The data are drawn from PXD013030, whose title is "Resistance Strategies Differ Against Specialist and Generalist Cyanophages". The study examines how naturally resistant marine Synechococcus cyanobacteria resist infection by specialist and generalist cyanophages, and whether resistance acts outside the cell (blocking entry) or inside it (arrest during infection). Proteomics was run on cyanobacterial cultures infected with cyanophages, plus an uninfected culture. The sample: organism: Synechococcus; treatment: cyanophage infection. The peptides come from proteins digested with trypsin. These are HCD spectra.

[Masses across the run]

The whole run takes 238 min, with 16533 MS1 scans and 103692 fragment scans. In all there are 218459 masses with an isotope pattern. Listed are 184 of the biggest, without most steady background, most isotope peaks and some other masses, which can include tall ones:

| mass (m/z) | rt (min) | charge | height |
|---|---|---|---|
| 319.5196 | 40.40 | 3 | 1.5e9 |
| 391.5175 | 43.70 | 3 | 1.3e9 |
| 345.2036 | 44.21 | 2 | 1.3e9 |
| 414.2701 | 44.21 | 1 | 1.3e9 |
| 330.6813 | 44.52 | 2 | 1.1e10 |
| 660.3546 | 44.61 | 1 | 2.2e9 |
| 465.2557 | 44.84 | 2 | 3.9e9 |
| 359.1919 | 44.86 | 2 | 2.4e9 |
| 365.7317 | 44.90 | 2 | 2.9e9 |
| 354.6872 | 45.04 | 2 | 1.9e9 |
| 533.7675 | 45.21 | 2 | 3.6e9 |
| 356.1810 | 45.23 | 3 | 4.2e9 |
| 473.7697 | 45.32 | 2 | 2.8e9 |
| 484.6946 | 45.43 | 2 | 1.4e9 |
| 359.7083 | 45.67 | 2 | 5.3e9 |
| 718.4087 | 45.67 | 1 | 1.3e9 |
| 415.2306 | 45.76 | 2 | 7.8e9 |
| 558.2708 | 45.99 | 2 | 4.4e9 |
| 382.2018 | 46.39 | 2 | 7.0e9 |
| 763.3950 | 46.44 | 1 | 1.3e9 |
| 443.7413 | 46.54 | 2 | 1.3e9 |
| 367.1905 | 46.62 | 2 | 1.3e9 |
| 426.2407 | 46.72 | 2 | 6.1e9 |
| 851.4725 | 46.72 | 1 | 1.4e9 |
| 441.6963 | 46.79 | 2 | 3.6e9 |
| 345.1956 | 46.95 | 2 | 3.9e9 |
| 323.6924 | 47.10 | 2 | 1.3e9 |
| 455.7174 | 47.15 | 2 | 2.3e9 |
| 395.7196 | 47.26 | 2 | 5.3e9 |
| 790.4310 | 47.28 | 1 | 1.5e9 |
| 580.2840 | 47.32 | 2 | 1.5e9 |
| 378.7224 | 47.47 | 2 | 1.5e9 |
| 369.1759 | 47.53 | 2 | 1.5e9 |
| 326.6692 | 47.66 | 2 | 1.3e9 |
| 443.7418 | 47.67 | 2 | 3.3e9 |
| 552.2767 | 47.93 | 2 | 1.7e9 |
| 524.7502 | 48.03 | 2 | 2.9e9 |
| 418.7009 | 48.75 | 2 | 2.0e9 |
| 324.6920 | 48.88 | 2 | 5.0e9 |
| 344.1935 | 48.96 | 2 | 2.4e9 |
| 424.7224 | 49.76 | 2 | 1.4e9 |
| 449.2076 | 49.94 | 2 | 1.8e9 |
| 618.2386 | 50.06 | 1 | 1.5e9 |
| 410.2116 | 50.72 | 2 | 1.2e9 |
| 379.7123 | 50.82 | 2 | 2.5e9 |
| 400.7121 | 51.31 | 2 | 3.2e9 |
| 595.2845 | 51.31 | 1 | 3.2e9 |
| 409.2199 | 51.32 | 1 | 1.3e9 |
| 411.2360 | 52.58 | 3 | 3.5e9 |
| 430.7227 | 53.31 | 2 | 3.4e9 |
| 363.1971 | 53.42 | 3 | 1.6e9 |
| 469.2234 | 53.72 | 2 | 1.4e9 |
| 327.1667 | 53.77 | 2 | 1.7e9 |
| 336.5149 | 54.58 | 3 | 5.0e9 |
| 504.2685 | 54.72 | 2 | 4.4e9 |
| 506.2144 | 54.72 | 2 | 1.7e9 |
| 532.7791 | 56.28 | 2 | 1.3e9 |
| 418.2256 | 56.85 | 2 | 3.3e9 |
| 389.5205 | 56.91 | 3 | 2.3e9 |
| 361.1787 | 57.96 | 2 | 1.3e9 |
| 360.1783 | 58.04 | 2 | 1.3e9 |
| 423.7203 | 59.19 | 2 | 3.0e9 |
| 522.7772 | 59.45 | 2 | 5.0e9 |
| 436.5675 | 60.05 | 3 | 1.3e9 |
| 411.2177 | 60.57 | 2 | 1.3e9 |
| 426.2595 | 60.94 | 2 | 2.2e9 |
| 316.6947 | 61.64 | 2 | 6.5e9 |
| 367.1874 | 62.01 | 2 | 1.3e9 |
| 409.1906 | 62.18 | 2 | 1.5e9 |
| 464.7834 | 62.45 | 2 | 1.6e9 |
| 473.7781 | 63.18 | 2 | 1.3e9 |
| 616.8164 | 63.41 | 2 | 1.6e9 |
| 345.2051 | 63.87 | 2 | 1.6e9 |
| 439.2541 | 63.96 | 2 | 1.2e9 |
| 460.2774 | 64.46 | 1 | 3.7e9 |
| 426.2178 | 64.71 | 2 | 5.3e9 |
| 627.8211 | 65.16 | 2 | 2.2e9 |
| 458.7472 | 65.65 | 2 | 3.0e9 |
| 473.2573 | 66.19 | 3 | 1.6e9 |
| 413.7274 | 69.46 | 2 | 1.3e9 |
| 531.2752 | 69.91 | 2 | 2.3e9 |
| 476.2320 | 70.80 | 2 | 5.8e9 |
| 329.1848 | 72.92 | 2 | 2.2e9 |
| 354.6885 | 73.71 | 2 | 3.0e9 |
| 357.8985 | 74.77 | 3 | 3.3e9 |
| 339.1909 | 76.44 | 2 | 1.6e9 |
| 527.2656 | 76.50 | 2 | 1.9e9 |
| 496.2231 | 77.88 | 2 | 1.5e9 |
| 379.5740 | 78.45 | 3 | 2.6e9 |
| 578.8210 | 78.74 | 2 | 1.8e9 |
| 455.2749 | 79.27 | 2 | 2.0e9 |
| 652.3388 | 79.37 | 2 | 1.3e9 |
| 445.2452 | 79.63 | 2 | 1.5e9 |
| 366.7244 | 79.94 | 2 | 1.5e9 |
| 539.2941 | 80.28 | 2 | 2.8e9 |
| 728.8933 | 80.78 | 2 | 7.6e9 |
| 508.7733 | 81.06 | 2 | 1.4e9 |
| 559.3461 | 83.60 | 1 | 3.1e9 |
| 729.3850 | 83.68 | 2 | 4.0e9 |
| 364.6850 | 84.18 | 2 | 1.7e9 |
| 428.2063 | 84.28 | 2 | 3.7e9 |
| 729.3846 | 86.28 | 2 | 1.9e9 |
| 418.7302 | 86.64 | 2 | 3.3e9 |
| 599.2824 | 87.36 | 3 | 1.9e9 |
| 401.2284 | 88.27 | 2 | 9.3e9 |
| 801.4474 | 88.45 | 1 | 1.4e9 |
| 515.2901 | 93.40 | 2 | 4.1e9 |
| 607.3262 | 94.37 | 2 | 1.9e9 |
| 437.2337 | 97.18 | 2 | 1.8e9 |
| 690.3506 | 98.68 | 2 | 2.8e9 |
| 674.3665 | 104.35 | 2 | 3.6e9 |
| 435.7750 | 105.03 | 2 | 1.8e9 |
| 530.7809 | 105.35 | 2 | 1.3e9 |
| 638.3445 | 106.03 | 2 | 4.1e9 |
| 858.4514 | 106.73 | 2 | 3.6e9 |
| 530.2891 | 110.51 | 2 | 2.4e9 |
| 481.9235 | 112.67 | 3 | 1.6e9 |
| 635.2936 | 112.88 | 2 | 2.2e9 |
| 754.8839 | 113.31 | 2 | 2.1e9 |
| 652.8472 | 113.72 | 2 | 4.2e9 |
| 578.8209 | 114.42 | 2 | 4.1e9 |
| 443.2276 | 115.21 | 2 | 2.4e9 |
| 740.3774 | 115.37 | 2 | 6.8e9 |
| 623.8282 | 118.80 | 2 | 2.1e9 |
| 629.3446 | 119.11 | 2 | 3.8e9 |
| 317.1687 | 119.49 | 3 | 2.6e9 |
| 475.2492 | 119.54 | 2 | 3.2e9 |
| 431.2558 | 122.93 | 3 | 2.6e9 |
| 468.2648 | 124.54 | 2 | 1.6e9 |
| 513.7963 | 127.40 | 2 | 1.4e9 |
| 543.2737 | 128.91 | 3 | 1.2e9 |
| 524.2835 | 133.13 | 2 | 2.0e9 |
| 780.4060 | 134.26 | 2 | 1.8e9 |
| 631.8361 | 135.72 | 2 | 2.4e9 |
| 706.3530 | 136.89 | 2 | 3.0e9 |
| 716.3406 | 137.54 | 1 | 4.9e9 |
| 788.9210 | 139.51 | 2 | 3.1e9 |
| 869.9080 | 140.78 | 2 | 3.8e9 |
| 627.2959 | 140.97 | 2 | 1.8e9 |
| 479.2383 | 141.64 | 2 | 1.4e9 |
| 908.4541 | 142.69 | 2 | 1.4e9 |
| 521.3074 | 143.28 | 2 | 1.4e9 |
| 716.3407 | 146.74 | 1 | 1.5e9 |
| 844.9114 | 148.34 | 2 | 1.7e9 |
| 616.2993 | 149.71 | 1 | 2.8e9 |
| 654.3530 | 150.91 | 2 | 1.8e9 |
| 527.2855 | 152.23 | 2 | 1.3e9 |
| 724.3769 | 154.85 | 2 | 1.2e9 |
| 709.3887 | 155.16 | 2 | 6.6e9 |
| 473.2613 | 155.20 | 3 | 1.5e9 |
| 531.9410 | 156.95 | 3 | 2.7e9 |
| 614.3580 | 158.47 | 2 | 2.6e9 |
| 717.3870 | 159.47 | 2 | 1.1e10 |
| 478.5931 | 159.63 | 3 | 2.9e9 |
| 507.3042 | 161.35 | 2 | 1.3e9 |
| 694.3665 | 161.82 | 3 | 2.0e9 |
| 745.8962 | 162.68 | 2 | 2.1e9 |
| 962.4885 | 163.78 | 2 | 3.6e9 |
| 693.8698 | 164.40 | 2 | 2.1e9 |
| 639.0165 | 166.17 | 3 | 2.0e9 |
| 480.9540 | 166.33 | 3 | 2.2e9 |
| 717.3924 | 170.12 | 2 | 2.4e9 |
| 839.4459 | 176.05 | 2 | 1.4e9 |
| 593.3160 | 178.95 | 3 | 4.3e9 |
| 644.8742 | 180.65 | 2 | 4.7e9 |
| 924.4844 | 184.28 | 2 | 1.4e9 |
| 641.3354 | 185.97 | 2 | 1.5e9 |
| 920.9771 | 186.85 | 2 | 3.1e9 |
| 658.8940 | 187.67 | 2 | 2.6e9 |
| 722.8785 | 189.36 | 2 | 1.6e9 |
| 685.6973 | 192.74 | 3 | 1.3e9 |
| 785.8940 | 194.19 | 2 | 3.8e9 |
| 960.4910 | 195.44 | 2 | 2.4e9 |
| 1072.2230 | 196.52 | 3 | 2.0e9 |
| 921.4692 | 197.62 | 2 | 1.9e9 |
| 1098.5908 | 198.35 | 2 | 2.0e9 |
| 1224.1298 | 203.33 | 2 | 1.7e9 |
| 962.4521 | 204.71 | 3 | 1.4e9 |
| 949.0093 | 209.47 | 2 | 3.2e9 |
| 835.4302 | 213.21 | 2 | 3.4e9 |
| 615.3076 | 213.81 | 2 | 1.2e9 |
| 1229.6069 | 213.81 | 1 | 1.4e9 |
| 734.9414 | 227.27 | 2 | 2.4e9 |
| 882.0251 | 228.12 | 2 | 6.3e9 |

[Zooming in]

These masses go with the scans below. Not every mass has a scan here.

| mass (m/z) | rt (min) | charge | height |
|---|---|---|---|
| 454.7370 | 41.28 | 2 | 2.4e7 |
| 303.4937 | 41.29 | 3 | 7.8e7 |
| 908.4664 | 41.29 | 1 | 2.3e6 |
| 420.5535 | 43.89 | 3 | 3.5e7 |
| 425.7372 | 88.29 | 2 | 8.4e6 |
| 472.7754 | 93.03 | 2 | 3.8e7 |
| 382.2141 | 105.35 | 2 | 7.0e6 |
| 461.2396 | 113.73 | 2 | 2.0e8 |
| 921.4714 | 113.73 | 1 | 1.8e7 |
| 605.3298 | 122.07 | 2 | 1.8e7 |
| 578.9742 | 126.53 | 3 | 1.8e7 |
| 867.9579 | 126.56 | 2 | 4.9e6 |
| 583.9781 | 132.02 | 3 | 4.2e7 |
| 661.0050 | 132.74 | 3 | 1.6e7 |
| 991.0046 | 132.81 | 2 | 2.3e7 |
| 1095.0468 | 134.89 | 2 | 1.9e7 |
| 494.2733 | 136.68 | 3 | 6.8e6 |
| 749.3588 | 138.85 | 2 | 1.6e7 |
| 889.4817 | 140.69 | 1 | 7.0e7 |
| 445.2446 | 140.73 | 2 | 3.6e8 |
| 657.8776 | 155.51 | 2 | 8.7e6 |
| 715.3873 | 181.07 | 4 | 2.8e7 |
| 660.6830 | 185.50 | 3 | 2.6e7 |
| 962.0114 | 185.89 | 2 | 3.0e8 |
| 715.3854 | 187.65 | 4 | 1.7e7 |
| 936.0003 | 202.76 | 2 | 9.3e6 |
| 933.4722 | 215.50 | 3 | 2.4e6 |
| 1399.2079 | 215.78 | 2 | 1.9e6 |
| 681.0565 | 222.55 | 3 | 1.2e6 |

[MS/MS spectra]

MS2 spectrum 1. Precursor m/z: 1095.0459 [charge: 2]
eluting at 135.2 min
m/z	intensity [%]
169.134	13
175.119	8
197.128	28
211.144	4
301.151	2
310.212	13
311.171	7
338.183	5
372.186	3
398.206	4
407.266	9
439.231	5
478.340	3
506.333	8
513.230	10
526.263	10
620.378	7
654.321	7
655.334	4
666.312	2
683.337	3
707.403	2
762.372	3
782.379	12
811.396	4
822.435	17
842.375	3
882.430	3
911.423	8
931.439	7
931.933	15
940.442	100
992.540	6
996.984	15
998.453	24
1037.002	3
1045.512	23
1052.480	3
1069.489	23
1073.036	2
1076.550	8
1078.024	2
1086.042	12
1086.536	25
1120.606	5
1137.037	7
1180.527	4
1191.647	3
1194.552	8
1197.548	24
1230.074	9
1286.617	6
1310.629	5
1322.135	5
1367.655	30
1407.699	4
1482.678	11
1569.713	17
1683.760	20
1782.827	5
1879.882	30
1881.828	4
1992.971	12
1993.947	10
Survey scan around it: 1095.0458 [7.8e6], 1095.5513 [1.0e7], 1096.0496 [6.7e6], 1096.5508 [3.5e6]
Putative IDs: {"VPLPVNSDGLQASEQQSTYR": "near certain, 99%"}
Identified fragments: 175.119: y1, 338.183: y2, 439.231: y3, 526.263: y4, 654.321: y5, 782.379: y6, 911.423: y7, 998.453: y8, 1069.489: y9, 1197.548: y10, 1310.629: y11, 1367.655: y12, 1482.678: y13, 1569.713: y14, 1683.760: y15, 842.375: y15²⁺, 1782.827: y16, 1879.882: y17, 940.442: y17²⁺, 1992.971: y18, 996.984: y18²⁺, 1045.512: y19²⁺, 197.128: b2, 310.212: b3, 407.266: b4, 506.333: b5, 620.378: b6, 707.403: b7, 822.435: b8, 992.540: b10, 1120.606: b11, 1191.647: b12, 1407.699: b14, 1180.527: y10-NH3, 931.439: y17-H2O²⁺, 931.933: y17-NH3²⁺, 1037.002: y19-NH3²⁺, 169.134: a2, 478.340: a5, 1086.042: precursor-H2O²⁺, 1086.536: precursor-NH3²⁺, 211.144: int. PL, 301.151: int. VNS, 311.171: int. PVN, 398.206: int. PVNS, 513.230: int. PVNSD

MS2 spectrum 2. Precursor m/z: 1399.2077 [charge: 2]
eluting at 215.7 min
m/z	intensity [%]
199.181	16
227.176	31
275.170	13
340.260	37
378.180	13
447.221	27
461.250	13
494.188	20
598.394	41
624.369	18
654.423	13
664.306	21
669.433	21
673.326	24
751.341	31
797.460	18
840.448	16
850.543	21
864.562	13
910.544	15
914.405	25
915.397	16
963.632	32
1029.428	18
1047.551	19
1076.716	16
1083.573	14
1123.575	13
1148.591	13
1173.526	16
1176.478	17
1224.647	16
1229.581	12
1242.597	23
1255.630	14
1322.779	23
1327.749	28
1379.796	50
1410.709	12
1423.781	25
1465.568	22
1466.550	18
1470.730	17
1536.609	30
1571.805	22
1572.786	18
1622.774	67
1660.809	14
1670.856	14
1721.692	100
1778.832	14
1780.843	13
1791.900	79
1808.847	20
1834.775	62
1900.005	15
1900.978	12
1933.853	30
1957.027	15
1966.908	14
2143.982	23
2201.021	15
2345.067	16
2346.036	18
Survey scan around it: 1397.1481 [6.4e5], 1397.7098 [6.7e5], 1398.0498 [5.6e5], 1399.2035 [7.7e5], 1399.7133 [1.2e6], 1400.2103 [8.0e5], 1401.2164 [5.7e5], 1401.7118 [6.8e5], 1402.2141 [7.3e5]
Putative IDs: {"ILLLGSGPIVIGQAC(+57.02)EFDYSGTQAC(+57.02)K": "near certain, 99%"}
Identified fragments: 378.180: y3, 664.306: y6, 751.341: y7, 914.405: y8, 1029.428: y9, 1176.478: y10, 1465.568: y12, 1536.609: y13, 1721.692: y15, 1834.775: y16, 1933.853: y17, 2143.982: y19, 2201.021: y20, 2345.067: y22, 1229.581: y23²⁺, 227.176: b2, 340.260: b3, 654.423: b7, 864.562: b9, 963.632: b10, 1076.716: b11, 199.181: a2

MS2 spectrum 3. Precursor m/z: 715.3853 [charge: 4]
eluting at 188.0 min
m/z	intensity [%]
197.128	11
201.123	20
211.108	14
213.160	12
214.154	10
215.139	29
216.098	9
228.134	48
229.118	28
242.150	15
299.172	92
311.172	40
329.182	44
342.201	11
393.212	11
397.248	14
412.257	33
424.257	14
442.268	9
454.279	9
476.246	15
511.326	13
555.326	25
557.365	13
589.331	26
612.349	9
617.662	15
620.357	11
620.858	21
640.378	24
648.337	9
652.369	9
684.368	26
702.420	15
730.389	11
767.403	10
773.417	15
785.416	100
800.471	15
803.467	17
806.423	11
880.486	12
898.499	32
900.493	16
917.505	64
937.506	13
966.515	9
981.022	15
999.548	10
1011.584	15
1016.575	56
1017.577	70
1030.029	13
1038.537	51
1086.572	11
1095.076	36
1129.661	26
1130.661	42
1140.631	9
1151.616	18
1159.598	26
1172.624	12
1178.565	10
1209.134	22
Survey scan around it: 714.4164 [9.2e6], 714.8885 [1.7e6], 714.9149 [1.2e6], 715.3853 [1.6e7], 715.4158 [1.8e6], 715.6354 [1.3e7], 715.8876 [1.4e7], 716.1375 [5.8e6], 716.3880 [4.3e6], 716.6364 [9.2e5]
Putative IDs: {"LNTIVELN(+0.98)SNTINKYELITETGHLK": "near certain, 98%"}
Identified fragments: 454.279: y4, 555.326: y5, 684.368: y6, 785.416: y7, 393.212: y7²⁺, 1011.584: y9, 1140.631: y10, 773.417: y13²⁺, 880.486: y15²⁺, 937.506: y16²⁺, 1038.537: y18²⁺, 1095.076: y19²⁺, 730.389: y19³⁺, 1159.598: y20²⁺, 1209.134: y21²⁺, 806.423: y21³⁺, 228.134: b2, 329.182: b3, 442.268: b4, 981.022: b17²⁺, 767.403: y7-H2O, 1030.029: y18-NH3²⁺, 1086.572: y19-NH3²⁺, 211.108: b2-NH3, 311.172: b3-H2O, 424.257: b4-H2O, 652.369: b6-H2O, 197.128: int. TI-H2O, 201.123: int. VE-CO, 213.160: int. IV, 215.139: int. TI, 216.098: int. NT, 229.118: int. VE, 342.201: int. IVE

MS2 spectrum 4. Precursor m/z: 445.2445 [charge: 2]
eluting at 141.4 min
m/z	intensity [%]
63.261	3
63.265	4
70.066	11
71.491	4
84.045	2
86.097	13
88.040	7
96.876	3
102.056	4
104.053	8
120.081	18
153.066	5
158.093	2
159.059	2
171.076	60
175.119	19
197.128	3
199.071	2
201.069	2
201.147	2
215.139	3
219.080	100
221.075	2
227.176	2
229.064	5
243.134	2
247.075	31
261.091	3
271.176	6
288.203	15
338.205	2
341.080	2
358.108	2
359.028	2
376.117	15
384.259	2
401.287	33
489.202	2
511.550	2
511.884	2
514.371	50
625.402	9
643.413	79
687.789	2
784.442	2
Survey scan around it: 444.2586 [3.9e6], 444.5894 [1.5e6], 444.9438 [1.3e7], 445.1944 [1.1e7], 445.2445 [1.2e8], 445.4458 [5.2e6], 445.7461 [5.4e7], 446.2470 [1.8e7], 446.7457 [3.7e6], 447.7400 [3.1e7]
Putative IDs: {"DMEIILR": "near certain, 99%"}
Identified fragments: 175.119: y1, 288.203: y2, 401.287: y3, 514.371: y4, 643.413: y5, 247.075: b2, 376.117: b3, 489.202: b4, 158.093: y1-NH3, 271.176: y2-NH3, 384.259: y3-NH3, 625.402: y5-H2O, 229.064: b2-H2O, 358.108: b3-H2O, 88.040: a1, 219.080: a2, 215.139: int. EI-CO, 227.176: int. II, 243.134: int. EI, 261.091: int. ME, 84.045: Imm-E-H2O, 86.097: Imm-L/I, 102.056: Imm-E, 104.053: Imm-M

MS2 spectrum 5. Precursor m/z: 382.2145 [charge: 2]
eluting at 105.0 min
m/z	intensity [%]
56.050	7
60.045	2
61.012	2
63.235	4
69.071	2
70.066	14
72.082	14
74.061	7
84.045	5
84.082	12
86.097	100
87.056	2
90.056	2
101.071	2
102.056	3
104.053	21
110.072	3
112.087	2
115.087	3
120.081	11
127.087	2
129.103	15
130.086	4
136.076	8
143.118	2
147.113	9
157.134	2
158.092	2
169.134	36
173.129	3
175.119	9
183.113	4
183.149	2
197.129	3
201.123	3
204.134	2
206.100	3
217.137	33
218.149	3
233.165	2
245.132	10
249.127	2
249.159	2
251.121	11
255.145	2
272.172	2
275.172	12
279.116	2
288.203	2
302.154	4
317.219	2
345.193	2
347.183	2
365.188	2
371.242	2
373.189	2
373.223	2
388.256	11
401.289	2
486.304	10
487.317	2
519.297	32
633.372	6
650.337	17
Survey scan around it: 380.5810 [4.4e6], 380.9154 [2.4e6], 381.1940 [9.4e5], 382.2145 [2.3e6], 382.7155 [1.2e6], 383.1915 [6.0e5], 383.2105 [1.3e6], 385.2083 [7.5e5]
Putative IDs: {"LMMLGAK": "near certain, 99%"}
Identified fragments: 147.113: y1, 218.149: y2, 275.172: y3, 388.256: y4, 519.297: y5, 650.337: y6, 245.132: b2, 129.103: y1-H2O, 130.086: y1-NH3, 201.123: y2-NH3, 217.137: a2, 302.154: int. MLG, 373.189: int. MLGA, 84.082: Imm-K-NH3, 86.097: Imm-L/I, 104.053: Imm-M

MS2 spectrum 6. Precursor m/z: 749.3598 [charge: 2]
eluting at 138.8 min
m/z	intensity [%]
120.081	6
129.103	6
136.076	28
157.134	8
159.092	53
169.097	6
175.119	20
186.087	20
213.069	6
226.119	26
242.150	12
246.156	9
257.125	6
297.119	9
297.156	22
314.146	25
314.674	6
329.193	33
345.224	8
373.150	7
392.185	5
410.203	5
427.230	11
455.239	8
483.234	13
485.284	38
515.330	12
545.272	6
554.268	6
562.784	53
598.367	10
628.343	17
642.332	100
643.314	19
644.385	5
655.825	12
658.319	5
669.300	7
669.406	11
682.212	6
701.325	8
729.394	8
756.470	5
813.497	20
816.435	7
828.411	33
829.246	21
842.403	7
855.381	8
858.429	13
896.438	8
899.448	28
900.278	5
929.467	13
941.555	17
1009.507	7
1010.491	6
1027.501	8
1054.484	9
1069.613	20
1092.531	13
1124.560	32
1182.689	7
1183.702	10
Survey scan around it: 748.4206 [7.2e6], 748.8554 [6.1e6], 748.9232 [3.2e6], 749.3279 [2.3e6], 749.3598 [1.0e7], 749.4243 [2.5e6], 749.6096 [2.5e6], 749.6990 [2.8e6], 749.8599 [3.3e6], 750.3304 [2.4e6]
Putative IDs: {"GEWPQAWPAGQGGR at M+1": "near certain, 99%"}
Identified fragments: 175.119: y1, 642.332: y7, 828.411: y8, 899.448: y9, 1027.501: y10, 1124.560: y11, 562.784: y11²⁺, 655.825: y12²⁺, 373.150: b3, 669.300: b6, 855.381: b7, 554.268: y11-NH3²⁺, 226.119: int. PAG, 257.125: int. AGQ, 297.156: int. PQA, 314.146: int. AGQG, 483.234: int. WPQA, 159.092: Imm-W

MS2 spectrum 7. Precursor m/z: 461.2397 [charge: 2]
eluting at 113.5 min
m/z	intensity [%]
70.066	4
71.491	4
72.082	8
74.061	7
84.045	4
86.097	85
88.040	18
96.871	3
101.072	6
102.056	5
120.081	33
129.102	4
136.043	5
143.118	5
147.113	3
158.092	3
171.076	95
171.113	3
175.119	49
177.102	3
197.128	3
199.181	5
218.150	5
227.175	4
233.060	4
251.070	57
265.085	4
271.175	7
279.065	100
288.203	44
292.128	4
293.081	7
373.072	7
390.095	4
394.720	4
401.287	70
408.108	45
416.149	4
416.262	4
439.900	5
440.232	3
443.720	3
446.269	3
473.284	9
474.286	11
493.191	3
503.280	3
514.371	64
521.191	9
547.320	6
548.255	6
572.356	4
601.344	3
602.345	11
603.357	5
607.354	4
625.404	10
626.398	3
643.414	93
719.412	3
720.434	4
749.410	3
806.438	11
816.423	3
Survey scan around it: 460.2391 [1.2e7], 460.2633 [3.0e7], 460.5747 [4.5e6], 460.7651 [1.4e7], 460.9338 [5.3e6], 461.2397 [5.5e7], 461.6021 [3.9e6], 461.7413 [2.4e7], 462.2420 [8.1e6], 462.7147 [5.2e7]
Relative to scan 4, the neutral mass is about 31.99 Da heavier. Recurring here: scan 4's y1, y2, y3, y4 and y5. Moved by the same mass: that scan's b2 to 279.065, b3 to 408.108, b4 to 521.191.
Putative IDs: {"DM(+31.99)EIILR": "very likely, 90%"}
Identified fragments: 175.119: y1, 288.203: y2, 401.287: y3, 514.371: y4, 643.414: y5, 806.438: y6, 279.065: b2, 408.108: b3, 521.191: b4, 158.092: y1-NH3, 271.175: y2-NH3, 625.404: y5-H2O, 394.720: y6-H2O²⁺, 390.095: b3-H2O, 88.040: a1, 251.070: a2, 199.181: int. II-CO, 227.175: int. II, 265.085: int. M(+31.99)E-CO, 293.081: int. M(+31.99)E, 84.045: Imm-E-H2O, 86.097: Imm-L/I, 102.056: Imm-E

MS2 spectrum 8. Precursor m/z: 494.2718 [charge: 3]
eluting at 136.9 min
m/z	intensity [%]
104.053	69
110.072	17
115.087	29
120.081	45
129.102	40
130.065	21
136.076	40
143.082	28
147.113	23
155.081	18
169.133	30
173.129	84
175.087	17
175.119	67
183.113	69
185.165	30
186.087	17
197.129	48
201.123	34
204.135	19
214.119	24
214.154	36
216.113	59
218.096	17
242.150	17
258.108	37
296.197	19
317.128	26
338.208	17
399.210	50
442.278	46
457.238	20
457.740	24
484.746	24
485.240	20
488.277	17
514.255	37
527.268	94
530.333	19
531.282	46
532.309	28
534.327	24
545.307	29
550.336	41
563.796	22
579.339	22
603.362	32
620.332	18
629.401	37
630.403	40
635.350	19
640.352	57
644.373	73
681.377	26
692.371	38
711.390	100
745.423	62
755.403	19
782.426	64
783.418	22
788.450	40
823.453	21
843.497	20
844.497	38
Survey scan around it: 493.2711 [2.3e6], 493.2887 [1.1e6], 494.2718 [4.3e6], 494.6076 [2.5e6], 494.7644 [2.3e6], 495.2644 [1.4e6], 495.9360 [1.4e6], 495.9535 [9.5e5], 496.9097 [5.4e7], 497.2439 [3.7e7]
Putative IDs: {"QLLVNMAAIQSHR": "very likely, 90%"}
Identified fragments: 175.119: y1, 399.210: y3, 527.268: y4, 640.352: y5, 711.390: y6, 782.426: y7, 457.238: y8²⁺, 514.255: y9²⁺, 563.796: y10²⁺, 620.332: y11²⁺, 242.150: b2, 338.208: b3-NH3, 550.336: b5-H2O, 681.377: b6-H2O, 823.453: b8-H2O, 214.154: a2, 317.128: int. NMA, 104.053: Imm-M, 110.072: Imm-H

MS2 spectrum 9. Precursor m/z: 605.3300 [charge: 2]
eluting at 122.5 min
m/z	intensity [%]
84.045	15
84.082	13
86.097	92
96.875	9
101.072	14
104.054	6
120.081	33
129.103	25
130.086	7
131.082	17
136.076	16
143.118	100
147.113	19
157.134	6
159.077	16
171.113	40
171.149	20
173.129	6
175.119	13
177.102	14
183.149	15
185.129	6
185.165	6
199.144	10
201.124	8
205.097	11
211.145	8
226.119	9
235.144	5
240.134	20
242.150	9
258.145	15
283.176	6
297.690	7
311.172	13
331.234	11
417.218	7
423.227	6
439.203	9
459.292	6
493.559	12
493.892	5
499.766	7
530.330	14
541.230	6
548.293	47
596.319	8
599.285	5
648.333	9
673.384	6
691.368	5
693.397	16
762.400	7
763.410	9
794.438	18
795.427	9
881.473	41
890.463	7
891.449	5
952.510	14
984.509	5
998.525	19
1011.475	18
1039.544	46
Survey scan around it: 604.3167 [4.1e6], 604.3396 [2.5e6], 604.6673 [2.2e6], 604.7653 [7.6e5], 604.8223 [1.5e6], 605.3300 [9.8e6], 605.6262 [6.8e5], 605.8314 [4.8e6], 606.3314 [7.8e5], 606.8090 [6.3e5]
Putative IDs: {"GISASTYAQALK": "near certain, 99%"}
Identified fragments: 147.113: y1, 331.234: y3, 459.292: y4, 530.330: y5, 693.397: y6, 794.438: y7, 881.473: y8, 952.510: y9, 1039.544: y10, 171.113: b2, 258.145: b3, 129.103: y1-H2O, 130.086: y1-NH3, 240.134: b3-H2O, 311.172: b4-H2O, 143.118: a2, 596.319: precursor-H2O²⁺, 131.082: int. SA-CO, 157.134: int. AL-CO, 159.077: int. SA, 173.129: int. IS-CO, 185.129: int. AL, 201.124: int. IS, 84.045: Imm-Q-NH3, 84.082: Imm-K-NH3, 86.097: Imm-L/I, 101.072: Imm-Q, 136.076: Imm-Y

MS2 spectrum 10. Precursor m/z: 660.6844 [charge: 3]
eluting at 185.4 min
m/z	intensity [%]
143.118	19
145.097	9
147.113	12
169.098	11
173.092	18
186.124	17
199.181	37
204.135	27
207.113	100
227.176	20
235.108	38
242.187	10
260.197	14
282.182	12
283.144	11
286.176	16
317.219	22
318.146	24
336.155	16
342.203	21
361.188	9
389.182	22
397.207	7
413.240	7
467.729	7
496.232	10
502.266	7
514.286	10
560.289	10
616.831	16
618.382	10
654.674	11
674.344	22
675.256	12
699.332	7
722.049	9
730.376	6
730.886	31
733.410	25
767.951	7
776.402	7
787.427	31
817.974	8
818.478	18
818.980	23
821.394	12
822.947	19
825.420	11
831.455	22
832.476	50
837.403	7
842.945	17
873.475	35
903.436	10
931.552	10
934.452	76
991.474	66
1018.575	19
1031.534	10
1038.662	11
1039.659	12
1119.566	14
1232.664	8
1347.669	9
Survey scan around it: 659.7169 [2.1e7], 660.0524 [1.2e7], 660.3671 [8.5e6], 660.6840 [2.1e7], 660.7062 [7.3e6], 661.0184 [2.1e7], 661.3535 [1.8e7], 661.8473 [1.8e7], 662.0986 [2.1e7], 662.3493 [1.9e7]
Putative IDs: {"AYTALLDLK(+57.02)PGDEFEIK": "toss-up, 60%", "AYTALLDLKPGDEFEIK(+57.02)": "long shot, 10%", "other": "long shot, 30%"}
Too few site-determining ions to place the modification firmly.
Identified fragments for the leading candidate: 147.113: y1, 260.197: y2, 837.403: y7, 934.452: y8, 467.729: y8²⁺, 1119.566: y9, 560.289: y9²⁺, 1232.664: y10, 616.831: y10²⁺, 1347.669: y11, 674.344: y11²⁺, 730.886: y12²⁺, 787.427: y13²⁺, 822.947: y14²⁺, 873.475: y15²⁺, 235.108: b2, 336.155: b3, 242.187: y2-H2O, 318.146: b3-H2O, 389.182: b4-H2O, 502.266: b5-H2O, 730.376: b7-H2O, 207.113: a2, 654.674: precursor-H2O³⁺, 145.097: int. TA-CO, 173.092: int. TA, 199.181: int. LL-CO, 227.176: int. LL, 286.176: int. TAL, 342.203: int. LLD, 413.240: int. ALLD

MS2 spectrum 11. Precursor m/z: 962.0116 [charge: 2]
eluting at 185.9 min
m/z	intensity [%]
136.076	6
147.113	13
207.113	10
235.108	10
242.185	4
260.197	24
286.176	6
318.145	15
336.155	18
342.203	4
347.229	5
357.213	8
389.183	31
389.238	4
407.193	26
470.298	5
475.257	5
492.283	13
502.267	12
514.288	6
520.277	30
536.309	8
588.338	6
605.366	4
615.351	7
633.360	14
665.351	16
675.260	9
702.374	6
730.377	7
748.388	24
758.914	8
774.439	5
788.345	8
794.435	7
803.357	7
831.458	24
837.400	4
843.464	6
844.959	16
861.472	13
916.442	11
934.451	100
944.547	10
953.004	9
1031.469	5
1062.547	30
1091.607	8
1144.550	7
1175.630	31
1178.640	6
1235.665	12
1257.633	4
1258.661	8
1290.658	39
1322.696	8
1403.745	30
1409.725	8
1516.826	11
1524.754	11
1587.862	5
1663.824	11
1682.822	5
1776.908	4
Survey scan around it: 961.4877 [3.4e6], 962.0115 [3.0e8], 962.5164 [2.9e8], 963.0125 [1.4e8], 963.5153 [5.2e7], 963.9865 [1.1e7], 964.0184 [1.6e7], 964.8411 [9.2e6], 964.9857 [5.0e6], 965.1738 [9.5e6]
Putative IDs: {"AYTALLDLKPGDEFEIK": "near certain, 99%"}
Identified fragments: 147.113: y1, 260.197: y2, 389.238: y3, 536.309: y4, 665.351: y5, 837.400: y7, 934.451: y8, 1062.547: y9, 1175.630: y10, 1290.658: y11, 1403.745: y12, 702.374: y12²⁺, 1516.826: y13, 758.914: y13²⁺, 1587.862: y14, 794.435: y14²⁺, 844.959: y15²⁺, 235.108: b2, 336.155: b3, 407.193: b4, 520.277: b5, 633.360: b6, 748.388: b7, 861.472: b8, 1258.661: b12, 1663.824: b15, 1776.908: b16, 242.185: y2-H2O, 916.442: y8-H2O, 318.145: b3-H2O, 389.183: b4-H2O, 502.267: b5-H2O, 615.351: b6-H2O, 730.377: b7-H2O, 843.464: b8-H2O, 207.113: a2, 492.283: a5, 605.366: a6, 953.004: precursor-H2O²⁺, 286.176: int. TAL, 342.203: int. LLD, 357.213: int. DLK, 470.298: int. LDLK, 675.260: int. PGDEFE, 136.076: Imm-Y
Likely also present: AAVSADSSGSFIGGGELASLK (2+, m/z 962.49): 347.229: y3, 774.439: y8, 831.458: y9, 944.547: y10, 1091.607: y11, 1178.640: y12, 1235.665: y13, 1322.696: y14, 1409.725: y15, 1524.754: y16, 1682.822: y18

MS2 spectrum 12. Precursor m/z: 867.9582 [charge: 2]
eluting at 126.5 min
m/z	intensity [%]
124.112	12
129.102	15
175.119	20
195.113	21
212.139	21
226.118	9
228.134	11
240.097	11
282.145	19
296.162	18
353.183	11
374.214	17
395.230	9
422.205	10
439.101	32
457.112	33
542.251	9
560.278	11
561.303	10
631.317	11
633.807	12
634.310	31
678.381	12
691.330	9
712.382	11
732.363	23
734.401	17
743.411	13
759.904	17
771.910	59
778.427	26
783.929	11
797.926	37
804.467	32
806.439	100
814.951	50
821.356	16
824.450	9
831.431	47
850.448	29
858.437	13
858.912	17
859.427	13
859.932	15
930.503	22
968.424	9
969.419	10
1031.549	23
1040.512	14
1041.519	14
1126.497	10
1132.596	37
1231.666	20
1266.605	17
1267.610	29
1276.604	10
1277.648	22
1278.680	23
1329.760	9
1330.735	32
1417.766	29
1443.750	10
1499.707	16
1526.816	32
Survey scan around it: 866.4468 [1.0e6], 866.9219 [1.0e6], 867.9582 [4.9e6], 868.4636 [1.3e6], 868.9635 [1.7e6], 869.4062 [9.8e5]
Putative IDs: {"(+42.01)-M(+15.99)KSVVTTVVTAADAAGR": "near certain, 98%"}
Identified fragments: 175.119: y1, 374.214: y4, 560.278: y6, 631.317: y7, 732.363: y8, 831.431: y9, 930.503: y10, 1031.549: y11, 1132.596: y12, 1231.666: y13, 1330.735: y14, 1417.766: y15

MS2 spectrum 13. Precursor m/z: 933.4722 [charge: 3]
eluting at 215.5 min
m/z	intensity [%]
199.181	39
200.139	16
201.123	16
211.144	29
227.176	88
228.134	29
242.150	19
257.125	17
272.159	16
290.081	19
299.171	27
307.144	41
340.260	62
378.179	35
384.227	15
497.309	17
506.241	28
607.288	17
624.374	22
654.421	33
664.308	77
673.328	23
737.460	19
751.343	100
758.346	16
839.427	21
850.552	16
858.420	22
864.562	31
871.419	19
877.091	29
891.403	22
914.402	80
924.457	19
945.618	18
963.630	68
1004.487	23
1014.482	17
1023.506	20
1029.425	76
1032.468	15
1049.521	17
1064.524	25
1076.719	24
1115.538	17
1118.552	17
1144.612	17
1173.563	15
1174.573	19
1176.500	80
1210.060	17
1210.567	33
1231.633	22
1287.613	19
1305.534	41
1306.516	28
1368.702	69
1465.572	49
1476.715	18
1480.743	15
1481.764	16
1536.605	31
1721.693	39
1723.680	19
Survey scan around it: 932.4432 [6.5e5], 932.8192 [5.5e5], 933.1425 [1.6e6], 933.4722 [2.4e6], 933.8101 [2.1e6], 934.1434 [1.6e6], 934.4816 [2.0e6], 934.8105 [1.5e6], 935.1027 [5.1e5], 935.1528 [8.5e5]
Putative IDs: {"ILLLGSGPIVIGQAC(+57.02)EFDYSGTQAC(+57.02)K at M+1": "near certain, 99%"}
Identified fragments: 307.144: y2, 378.179: y3, 506.241: y4, 607.288: y5, 664.308: y6, 751.343: y7, 914.402: y8, 1029.425: y9, 1176.500: y10, 1305.534: y11, 1465.572: y12, 1536.605: y13, 1721.693: y15, 227.176: b2, 340.260: b3, 654.421: b7, 864.562: b9, 963.630: b10, 1076.719: b11, 945.618: b10-H2O, 199.181: a2, 211.144: int. PI, 257.125: int. GQA, 290.081: int. C(+57.02)E, 299.171: int. IGQ

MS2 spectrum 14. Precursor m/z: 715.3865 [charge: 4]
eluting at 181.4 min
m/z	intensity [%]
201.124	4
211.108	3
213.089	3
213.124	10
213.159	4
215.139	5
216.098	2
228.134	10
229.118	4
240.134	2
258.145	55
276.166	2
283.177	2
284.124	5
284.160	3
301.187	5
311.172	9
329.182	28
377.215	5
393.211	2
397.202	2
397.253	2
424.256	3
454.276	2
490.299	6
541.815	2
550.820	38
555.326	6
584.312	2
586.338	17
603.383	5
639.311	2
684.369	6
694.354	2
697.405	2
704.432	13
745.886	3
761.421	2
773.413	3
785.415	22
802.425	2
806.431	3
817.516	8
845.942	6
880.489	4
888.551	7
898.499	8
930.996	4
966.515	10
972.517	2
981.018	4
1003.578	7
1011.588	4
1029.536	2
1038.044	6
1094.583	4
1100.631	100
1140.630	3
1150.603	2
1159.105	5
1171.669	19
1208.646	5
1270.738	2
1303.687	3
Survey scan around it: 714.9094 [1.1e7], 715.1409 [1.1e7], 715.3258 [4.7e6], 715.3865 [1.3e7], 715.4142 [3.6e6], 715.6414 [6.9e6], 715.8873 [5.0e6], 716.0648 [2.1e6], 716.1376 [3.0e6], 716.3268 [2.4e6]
Putative IDs: {"LNTIVELNSNTINKYELITETGHLK at M+1": "very likely, 90%"}
Identified fragments: 397.253: y3, 454.276: y4, 555.326: y5, 684.369: y6, 785.415: y7, 393.211: y7²⁺, 898.499: y8, 1011.588: y9, 1140.630: y10, 1303.687: y11, 773.413: y13²⁺, 880.489: y15²⁺, 981.018: y17²⁺, 1038.044: y18²⁺, 1094.583: y19²⁺, 1159.105: y20²⁺, 1208.646: y21²⁺, 228.134: b2, 329.182: b3, 972.517: y17-NH3²⁺, 1029.536: y18-NH3²⁺, 1150.603: y20-NH3²⁺, 211.108: b2-NH3, 311.172: b3-H2O, 424.256: b4-H2O, 966.515: b9-H2O, 301.187: a3

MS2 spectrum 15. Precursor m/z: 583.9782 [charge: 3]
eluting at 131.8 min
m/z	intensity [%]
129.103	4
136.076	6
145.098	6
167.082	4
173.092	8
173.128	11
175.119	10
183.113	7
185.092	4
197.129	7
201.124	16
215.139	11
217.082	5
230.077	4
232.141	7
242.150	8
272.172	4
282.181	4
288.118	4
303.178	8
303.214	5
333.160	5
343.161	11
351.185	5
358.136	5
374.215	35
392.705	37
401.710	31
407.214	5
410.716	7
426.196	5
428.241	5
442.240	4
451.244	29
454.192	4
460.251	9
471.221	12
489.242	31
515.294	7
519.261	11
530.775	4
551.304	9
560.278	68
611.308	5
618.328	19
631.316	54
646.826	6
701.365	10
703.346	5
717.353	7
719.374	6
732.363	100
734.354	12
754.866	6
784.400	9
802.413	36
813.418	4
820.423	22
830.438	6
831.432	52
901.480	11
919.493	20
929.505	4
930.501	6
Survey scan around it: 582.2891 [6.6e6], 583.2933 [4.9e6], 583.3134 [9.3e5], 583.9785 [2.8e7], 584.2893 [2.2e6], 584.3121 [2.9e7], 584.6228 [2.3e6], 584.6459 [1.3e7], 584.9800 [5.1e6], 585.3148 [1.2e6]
Compared with scan 12, the neutral mass is about 15.01 Da heavier. The peaks in common include scan 12's y1, y4, y6, y7, y8, y9 and y10.
Putative IDs: {"M(+15.99)K(+57.02)SVVTTVVTAADAAGR": "toss-up, 60%", "(+57.02)-M(+15.99)KSVVTTVVTAADAAGR": "long shot, 15%", "other": "long shot, 25%"}
Too few site-determining ions to place the modification firmly.
Identified fragments for the leading candidate: 175.119: y1, 232.141: y2, 303.178: y3, 374.215: y4, 489.242: y5, 560.278: y6, 631.316: y7, 732.363: y8, 831.432: y9, 930.501: y10, 333.160: b2, 167.082: b2²⁺, 519.261: b4, 618.328: b5, 719.374: b6, 820.423: b7, 410.716: b7²⁺, 919.493: b8, 460.251: b8²⁺, 813.418: y9-H2O, 407.214: y9-H2O²⁺, 701.365: b6-H2O, 351.185: b6-H2O²⁺, 802.413: b7-H2O, 401.710: b7-H2O²⁺, 901.480: b8-H2O, 451.244: b8-H2O²⁺, 551.304: b10-H2O²⁺, 145.098: int. TA-CO, 173.092: int. TA, 173.128: int. VT-CO, 183.113: int. VT-H2O, 201.124: int. VT

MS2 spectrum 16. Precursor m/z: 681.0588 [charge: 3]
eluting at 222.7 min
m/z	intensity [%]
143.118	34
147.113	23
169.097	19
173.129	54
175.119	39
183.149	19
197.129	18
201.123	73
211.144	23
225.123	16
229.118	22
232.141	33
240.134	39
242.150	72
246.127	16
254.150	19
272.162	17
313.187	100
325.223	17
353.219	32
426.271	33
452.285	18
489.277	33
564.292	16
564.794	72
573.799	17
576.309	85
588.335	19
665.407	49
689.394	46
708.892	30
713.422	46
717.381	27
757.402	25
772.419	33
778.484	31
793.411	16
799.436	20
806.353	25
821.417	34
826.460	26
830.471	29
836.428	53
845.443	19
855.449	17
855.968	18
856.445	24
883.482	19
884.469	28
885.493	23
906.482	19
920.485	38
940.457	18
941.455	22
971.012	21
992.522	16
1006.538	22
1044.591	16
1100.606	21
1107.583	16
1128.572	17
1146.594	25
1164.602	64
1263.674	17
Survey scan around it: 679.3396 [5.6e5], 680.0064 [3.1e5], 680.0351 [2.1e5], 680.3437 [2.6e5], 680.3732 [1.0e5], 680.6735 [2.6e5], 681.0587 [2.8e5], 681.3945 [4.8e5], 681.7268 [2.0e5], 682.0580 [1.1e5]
Putative IDs: {"IQALPAALVGTGLM(+15.99)ISSAVGR": "very likely, 90%"}
Identified fragments: 175.119: y1, 232.141: y2, 489.277: y5, 576.309: y6, 689.394: y7, 836.428: y8, 1006.538: y10, 1107.583: y11, 1164.602: y12, 1263.674: y13, 242.150: b2, 313.187: b3, 426.271: b4, 778.484: b8, 1100.606: y12-CH4SO, 1146.594: y12-H2O, 573.799: y12-H2O²⁺, 799.436: y17-H2O²⁺, 225.123: b2-NH3, 169.097: int. PA, 173.129: int. IS-CO, 183.149: int. LP-CO, 201.123: int. IS, 211.144: int. LP, 240.134: int. PAA, 254.150: int. TGL-H2O, 272.162: int. TGL, 353.219: int. ALPA, 452.285: int. PAALV

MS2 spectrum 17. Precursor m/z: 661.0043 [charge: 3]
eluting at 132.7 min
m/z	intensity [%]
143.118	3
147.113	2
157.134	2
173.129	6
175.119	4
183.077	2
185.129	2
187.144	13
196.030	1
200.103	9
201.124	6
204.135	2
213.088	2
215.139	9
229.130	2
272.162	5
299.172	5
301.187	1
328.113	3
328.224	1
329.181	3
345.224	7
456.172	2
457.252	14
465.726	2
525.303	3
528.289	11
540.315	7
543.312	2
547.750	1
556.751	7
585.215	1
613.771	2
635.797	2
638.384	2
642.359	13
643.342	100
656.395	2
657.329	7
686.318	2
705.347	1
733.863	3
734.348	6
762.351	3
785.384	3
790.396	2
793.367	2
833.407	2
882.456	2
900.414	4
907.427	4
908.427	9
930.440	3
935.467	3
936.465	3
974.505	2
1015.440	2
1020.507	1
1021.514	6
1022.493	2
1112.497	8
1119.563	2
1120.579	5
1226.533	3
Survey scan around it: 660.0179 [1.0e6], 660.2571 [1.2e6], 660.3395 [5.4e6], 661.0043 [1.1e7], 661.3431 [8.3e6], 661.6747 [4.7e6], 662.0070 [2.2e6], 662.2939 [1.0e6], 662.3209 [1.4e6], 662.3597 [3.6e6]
Putative IDs: {"TIISAGIVNPDDQEAPANR": "near certain, 99%"}
Identified fragments: 175.119: y1, 457.252: y4, 229.130: y4²⁺, 528.289: y5, 657.329: y6, 785.384: y7, 900.414: y8, 1015.440: y9, 1112.497: y10, 556.751: y10²⁺, 1226.533: y11, 613.771: y11²⁺, 215.139: b2, 328.224: b3, 543.312: b6, 656.395: b7, 547.750: y10-H2O²⁺, 525.303: b6-H2O, 638.384: b7-H2O, 187.144: a2, 272.162: int. ISA, 328.113: int. PDD, 329.181: int. ISAG, 456.172: int. PDDQ, 585.215: int. PDDQE

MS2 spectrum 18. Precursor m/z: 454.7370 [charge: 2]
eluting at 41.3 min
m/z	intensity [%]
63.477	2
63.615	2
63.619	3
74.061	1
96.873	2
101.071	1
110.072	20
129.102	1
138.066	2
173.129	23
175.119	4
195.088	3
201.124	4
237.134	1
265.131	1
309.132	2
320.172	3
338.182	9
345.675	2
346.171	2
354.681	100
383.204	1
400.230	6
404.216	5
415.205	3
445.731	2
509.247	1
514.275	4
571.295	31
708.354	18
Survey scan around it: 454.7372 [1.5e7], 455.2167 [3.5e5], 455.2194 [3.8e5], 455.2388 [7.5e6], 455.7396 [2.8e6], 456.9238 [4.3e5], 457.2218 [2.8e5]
Putative IDs: {"TVHGNPQR": "very likely, 90%"}
Identified fragments: 175.119: y1, 400.230: y3, 514.275: y4, 571.295: y5, 708.354: y6, 354.681: y6²⁺, 404.216: y7²⁺, 201.124: b2, 338.182: b3, 509.247: b5, 383.204: y3-NH3, 346.171: y6-NH3²⁺, 320.172: b3-H2O, 74.061: a1, 173.129: a2, 445.731: precursor-H2O²⁺, 195.088: int. HG, 237.134: int. VH, 309.132: int. HGN, 101.071: Imm-Q, 110.072: Imm-H

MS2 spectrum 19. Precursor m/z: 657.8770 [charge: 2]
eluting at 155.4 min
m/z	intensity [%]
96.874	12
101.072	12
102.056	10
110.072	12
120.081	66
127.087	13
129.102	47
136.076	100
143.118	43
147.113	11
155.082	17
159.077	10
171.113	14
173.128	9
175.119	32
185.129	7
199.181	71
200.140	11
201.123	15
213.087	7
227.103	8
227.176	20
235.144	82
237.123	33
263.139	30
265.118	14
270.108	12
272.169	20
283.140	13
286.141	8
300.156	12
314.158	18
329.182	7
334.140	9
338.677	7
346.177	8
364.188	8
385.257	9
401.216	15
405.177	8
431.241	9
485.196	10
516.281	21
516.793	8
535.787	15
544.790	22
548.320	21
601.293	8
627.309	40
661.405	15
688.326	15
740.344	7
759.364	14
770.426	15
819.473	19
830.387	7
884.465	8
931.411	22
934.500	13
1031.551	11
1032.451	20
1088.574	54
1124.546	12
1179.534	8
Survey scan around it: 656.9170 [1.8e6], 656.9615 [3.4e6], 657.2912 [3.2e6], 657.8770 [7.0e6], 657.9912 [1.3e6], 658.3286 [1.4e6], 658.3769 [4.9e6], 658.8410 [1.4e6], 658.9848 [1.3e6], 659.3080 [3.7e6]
Putative IDs: {"IIGPDGTIYLPR": "near certain, 99%"}
Identified fragments: 175.119: y1, 272.169: y2, 385.257: y3, 548.320: y4, 661.405: y5, 819.473: y7, 934.500: y8, 1031.551: y9, 516.281: y9²⁺, 1088.574: y10, 544.790: y10²⁺, 227.176: b2, 535.787: y10-H2O²⁺, 199.181: a2, 270.108: int. GPD, 136.076: Imm-Y

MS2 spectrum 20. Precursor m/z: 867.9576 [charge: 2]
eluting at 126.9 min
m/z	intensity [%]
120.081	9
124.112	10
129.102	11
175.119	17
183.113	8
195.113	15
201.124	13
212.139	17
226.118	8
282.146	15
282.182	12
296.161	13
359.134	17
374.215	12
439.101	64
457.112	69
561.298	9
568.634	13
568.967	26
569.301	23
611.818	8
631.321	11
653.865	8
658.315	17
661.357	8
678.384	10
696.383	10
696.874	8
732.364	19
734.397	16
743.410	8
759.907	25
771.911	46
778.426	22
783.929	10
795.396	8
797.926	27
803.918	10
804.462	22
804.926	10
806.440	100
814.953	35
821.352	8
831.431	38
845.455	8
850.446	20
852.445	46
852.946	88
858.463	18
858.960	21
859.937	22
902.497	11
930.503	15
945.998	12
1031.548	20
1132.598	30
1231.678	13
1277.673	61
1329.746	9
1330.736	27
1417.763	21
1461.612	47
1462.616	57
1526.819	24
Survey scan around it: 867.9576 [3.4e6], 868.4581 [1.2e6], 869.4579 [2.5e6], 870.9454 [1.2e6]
Same precursor as scan 12 and at about the same time. Recurring here: that scan's y7, y8, y9, y10, y11, y12, y14 and y15.
Putative IDs: {"(+42.01)-M(+15.99)KSVVTTVVTAADAAGR": "near certain, 99%"}
Identified fragments: 175.119: y1, 374.215: y4, 631.321: y7, 732.364: y8, 831.431: y9, 930.503: y10, 1031.548: y11, 1132.598: y12, 1330.736: y14, 1417.763: y15

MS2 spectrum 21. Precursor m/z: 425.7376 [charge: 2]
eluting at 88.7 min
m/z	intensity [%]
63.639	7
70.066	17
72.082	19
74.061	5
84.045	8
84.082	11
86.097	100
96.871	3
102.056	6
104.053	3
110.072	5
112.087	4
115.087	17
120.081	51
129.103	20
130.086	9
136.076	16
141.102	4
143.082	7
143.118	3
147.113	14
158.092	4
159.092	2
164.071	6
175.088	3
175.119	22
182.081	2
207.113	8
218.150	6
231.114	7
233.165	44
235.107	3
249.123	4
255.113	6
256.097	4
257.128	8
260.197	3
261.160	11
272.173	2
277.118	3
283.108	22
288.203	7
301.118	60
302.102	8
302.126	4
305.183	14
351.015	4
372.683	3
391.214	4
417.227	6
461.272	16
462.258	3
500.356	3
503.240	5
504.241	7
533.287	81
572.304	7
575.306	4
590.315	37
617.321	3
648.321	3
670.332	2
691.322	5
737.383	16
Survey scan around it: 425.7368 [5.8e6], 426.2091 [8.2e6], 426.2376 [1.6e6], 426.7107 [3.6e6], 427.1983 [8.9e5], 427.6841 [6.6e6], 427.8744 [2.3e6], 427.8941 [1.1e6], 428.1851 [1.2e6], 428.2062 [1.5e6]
Putative IDs: {"LFEGVSAK": "near certain, 99%"}
Identified fragments: 147.113: y1, 218.150: y2, 305.183: y3, 461.272: y5, 590.315: y6, 737.383: y7, 261.160: b2, 129.103: y1-H2O, 130.086: y1-NH3, 572.304: y6-H2O, 233.165: a2, 417.227: precursor-NH3²⁺, 249.123: int. FE-CO, 277.118: int. FE, 72.082: Imm-V, 84.045: Imm-E-H2O, 84.082: Imm-K-NH3, 86.097: Imm-L/I, 102.056: Imm-E, 120.081: Imm-F

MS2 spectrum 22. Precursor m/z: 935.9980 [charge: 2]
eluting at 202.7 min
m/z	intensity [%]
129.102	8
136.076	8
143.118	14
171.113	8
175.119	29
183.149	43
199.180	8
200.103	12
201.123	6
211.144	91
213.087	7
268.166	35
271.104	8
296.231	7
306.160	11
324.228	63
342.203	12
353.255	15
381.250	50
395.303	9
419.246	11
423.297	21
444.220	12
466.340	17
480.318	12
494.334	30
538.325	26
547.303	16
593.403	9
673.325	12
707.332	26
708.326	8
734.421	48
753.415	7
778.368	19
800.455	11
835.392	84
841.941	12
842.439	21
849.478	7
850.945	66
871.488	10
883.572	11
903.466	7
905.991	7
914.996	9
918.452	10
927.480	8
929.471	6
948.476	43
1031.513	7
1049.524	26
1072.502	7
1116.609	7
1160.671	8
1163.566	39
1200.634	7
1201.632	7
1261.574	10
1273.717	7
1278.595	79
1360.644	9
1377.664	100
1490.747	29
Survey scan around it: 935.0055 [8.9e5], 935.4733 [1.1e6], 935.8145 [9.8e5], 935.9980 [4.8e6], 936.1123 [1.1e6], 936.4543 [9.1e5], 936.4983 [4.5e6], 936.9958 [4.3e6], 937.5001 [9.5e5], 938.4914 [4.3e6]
Putative IDs: {"GIPLIVDNTLGAC(+57.02)GALMR": "near certain, 99%"}
Identified fragments: 175.119: y1, 306.160: y2, 419.246: y3, 547.303: y5, 707.332: y6, 778.368: y7, 835.392: y8, 948.476: y9, 1049.524: y10, 1163.566: y11, 1278.595: y12, 1377.664: y13, 1490.747: y14, 850.945: y16²⁺, 171.113: b2, 268.166: b3, 381.250: b4, 494.334: b5, 593.403: b6, 1031.513: y10-H2O, 1261.574: y12-NH3, 1360.644: y13-NH3, 841.941: y16-H2O²⁺, 842.439: y16-NH3²⁺, 143.118: a2, 353.255: a4, 466.340: a5, 927.480: precursor-NH3²⁺, 183.149: int. IP-CO, 211.144: int. IP, 324.228: int. IPL, 423.297: int. PLIV, 538.325: int. PLIVD

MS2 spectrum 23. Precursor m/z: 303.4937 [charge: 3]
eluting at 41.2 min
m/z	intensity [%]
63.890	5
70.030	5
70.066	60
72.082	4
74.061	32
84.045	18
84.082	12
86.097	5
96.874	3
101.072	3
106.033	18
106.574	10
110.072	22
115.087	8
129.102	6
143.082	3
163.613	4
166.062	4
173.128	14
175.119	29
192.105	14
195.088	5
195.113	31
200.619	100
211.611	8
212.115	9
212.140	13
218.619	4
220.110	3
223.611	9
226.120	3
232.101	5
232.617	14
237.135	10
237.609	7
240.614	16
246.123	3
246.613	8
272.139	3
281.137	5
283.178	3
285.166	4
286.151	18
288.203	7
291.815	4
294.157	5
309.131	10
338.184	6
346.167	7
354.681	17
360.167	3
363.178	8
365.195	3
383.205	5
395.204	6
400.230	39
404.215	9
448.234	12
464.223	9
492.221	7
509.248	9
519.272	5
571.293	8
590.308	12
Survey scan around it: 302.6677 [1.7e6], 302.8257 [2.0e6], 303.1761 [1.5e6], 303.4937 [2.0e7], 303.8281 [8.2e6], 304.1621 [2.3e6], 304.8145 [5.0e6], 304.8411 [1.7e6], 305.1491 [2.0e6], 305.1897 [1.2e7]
Same neutral mass as scan 18, at another charge and at about the same time. Shared peaks include scan 18's b3, b5, y1, y3, y5, y6²⁺ and y7²⁺.
Putative IDs: {"TVHGNPQR": "very likely, 90%"}
Identified fragments: 175.119: y1, 400.230: y3, 200.619: y3²⁺, 571.293: y5, 286.151: y5²⁺, 354.681: y6²⁺, 404.215: y7²⁺, 338.184: b3, 395.204: b4, 509.248: b5, 285.166: y2-H2O, 383.205: y3-NH3, 192.105: y3-NH3²⁺, 346.167: y6-NH3²⁺, 492.221: b5-NH3, 246.123: b5-H2O²⁺, 246.613: b5-NH3²⁺, 74.061: a1, 173.128: a2, 195.088: int. HG, 226.120: int. PQ, 237.135: int. VH, 294.157: int. VHG, 309.131: int. HGN, 70.066: Imm-P, 72.082: Imm-V, 84.045: Imm-Q-NH3, 101.072: Imm-Q, 110.072: Imm-H

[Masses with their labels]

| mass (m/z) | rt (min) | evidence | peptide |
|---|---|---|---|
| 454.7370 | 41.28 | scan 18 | TVHGNPQR |
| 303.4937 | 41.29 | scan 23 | TVHGNPQR |
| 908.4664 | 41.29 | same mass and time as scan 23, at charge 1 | TVHGNPQR |
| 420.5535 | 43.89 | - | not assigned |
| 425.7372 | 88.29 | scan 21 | LFEGVSAK |
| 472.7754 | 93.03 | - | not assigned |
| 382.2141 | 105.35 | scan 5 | LMMLGAK |
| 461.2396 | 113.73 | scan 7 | DM(+31.99)EIILR |
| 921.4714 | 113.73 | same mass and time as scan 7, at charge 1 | DM(+31.99)EIILR |
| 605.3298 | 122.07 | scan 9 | GISASTYAQALK |
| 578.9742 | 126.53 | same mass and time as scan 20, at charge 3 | (+42.01)-M(+15.99)KSVVTTVVTAADAAGR |
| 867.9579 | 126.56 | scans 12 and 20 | (+42.01)-M(+15.99)KSVVTTVVTAADAAGR |
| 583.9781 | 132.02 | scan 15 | M(+15.99)K(+57.02)SVVTTVVTAADAAGR (uncertain) |
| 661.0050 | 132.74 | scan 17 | TIISAGIVNPDDQEAPANR |
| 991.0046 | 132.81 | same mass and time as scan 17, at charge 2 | TIISAGIVNPDDQEAPANR |
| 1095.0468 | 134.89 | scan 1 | VPLPVNSDGLQASEQQSTYR |
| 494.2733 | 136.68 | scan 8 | QLLVNMAAIQSHR |
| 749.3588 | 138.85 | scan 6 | GEWPQAWPAGQGGR at M+1 |
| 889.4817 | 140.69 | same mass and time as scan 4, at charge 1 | DMEIILR |
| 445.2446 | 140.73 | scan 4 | DMEIILR |
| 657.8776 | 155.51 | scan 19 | IIGPDGTIYLPR |
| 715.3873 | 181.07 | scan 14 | LNTIVELNSNTINKYELITETGHLK at M+1 |
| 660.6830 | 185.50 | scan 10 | AYTALLDLK(+57.02)PGDEFEIK (uncertain) |
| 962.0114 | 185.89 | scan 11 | AYTALLDLKPGDEFEIK |
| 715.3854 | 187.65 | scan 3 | LNTIVELN(+0.98)SNTINKYELITETGHLK |
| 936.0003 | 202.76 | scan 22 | GIPLIVDNTLGAC(+57.02)GALMR |
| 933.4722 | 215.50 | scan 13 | ILLLGSGPIVIGQAC(+57.02)EFDYSGTQAC(+57.02)K at M+1 |
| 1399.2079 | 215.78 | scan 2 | ILLLGSGPIVIGQAC(+57.02)EFDYSGTQAC(+57.02)K |
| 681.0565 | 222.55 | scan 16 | IQALPAALVGTGLM(+15.99)ISSAVGR |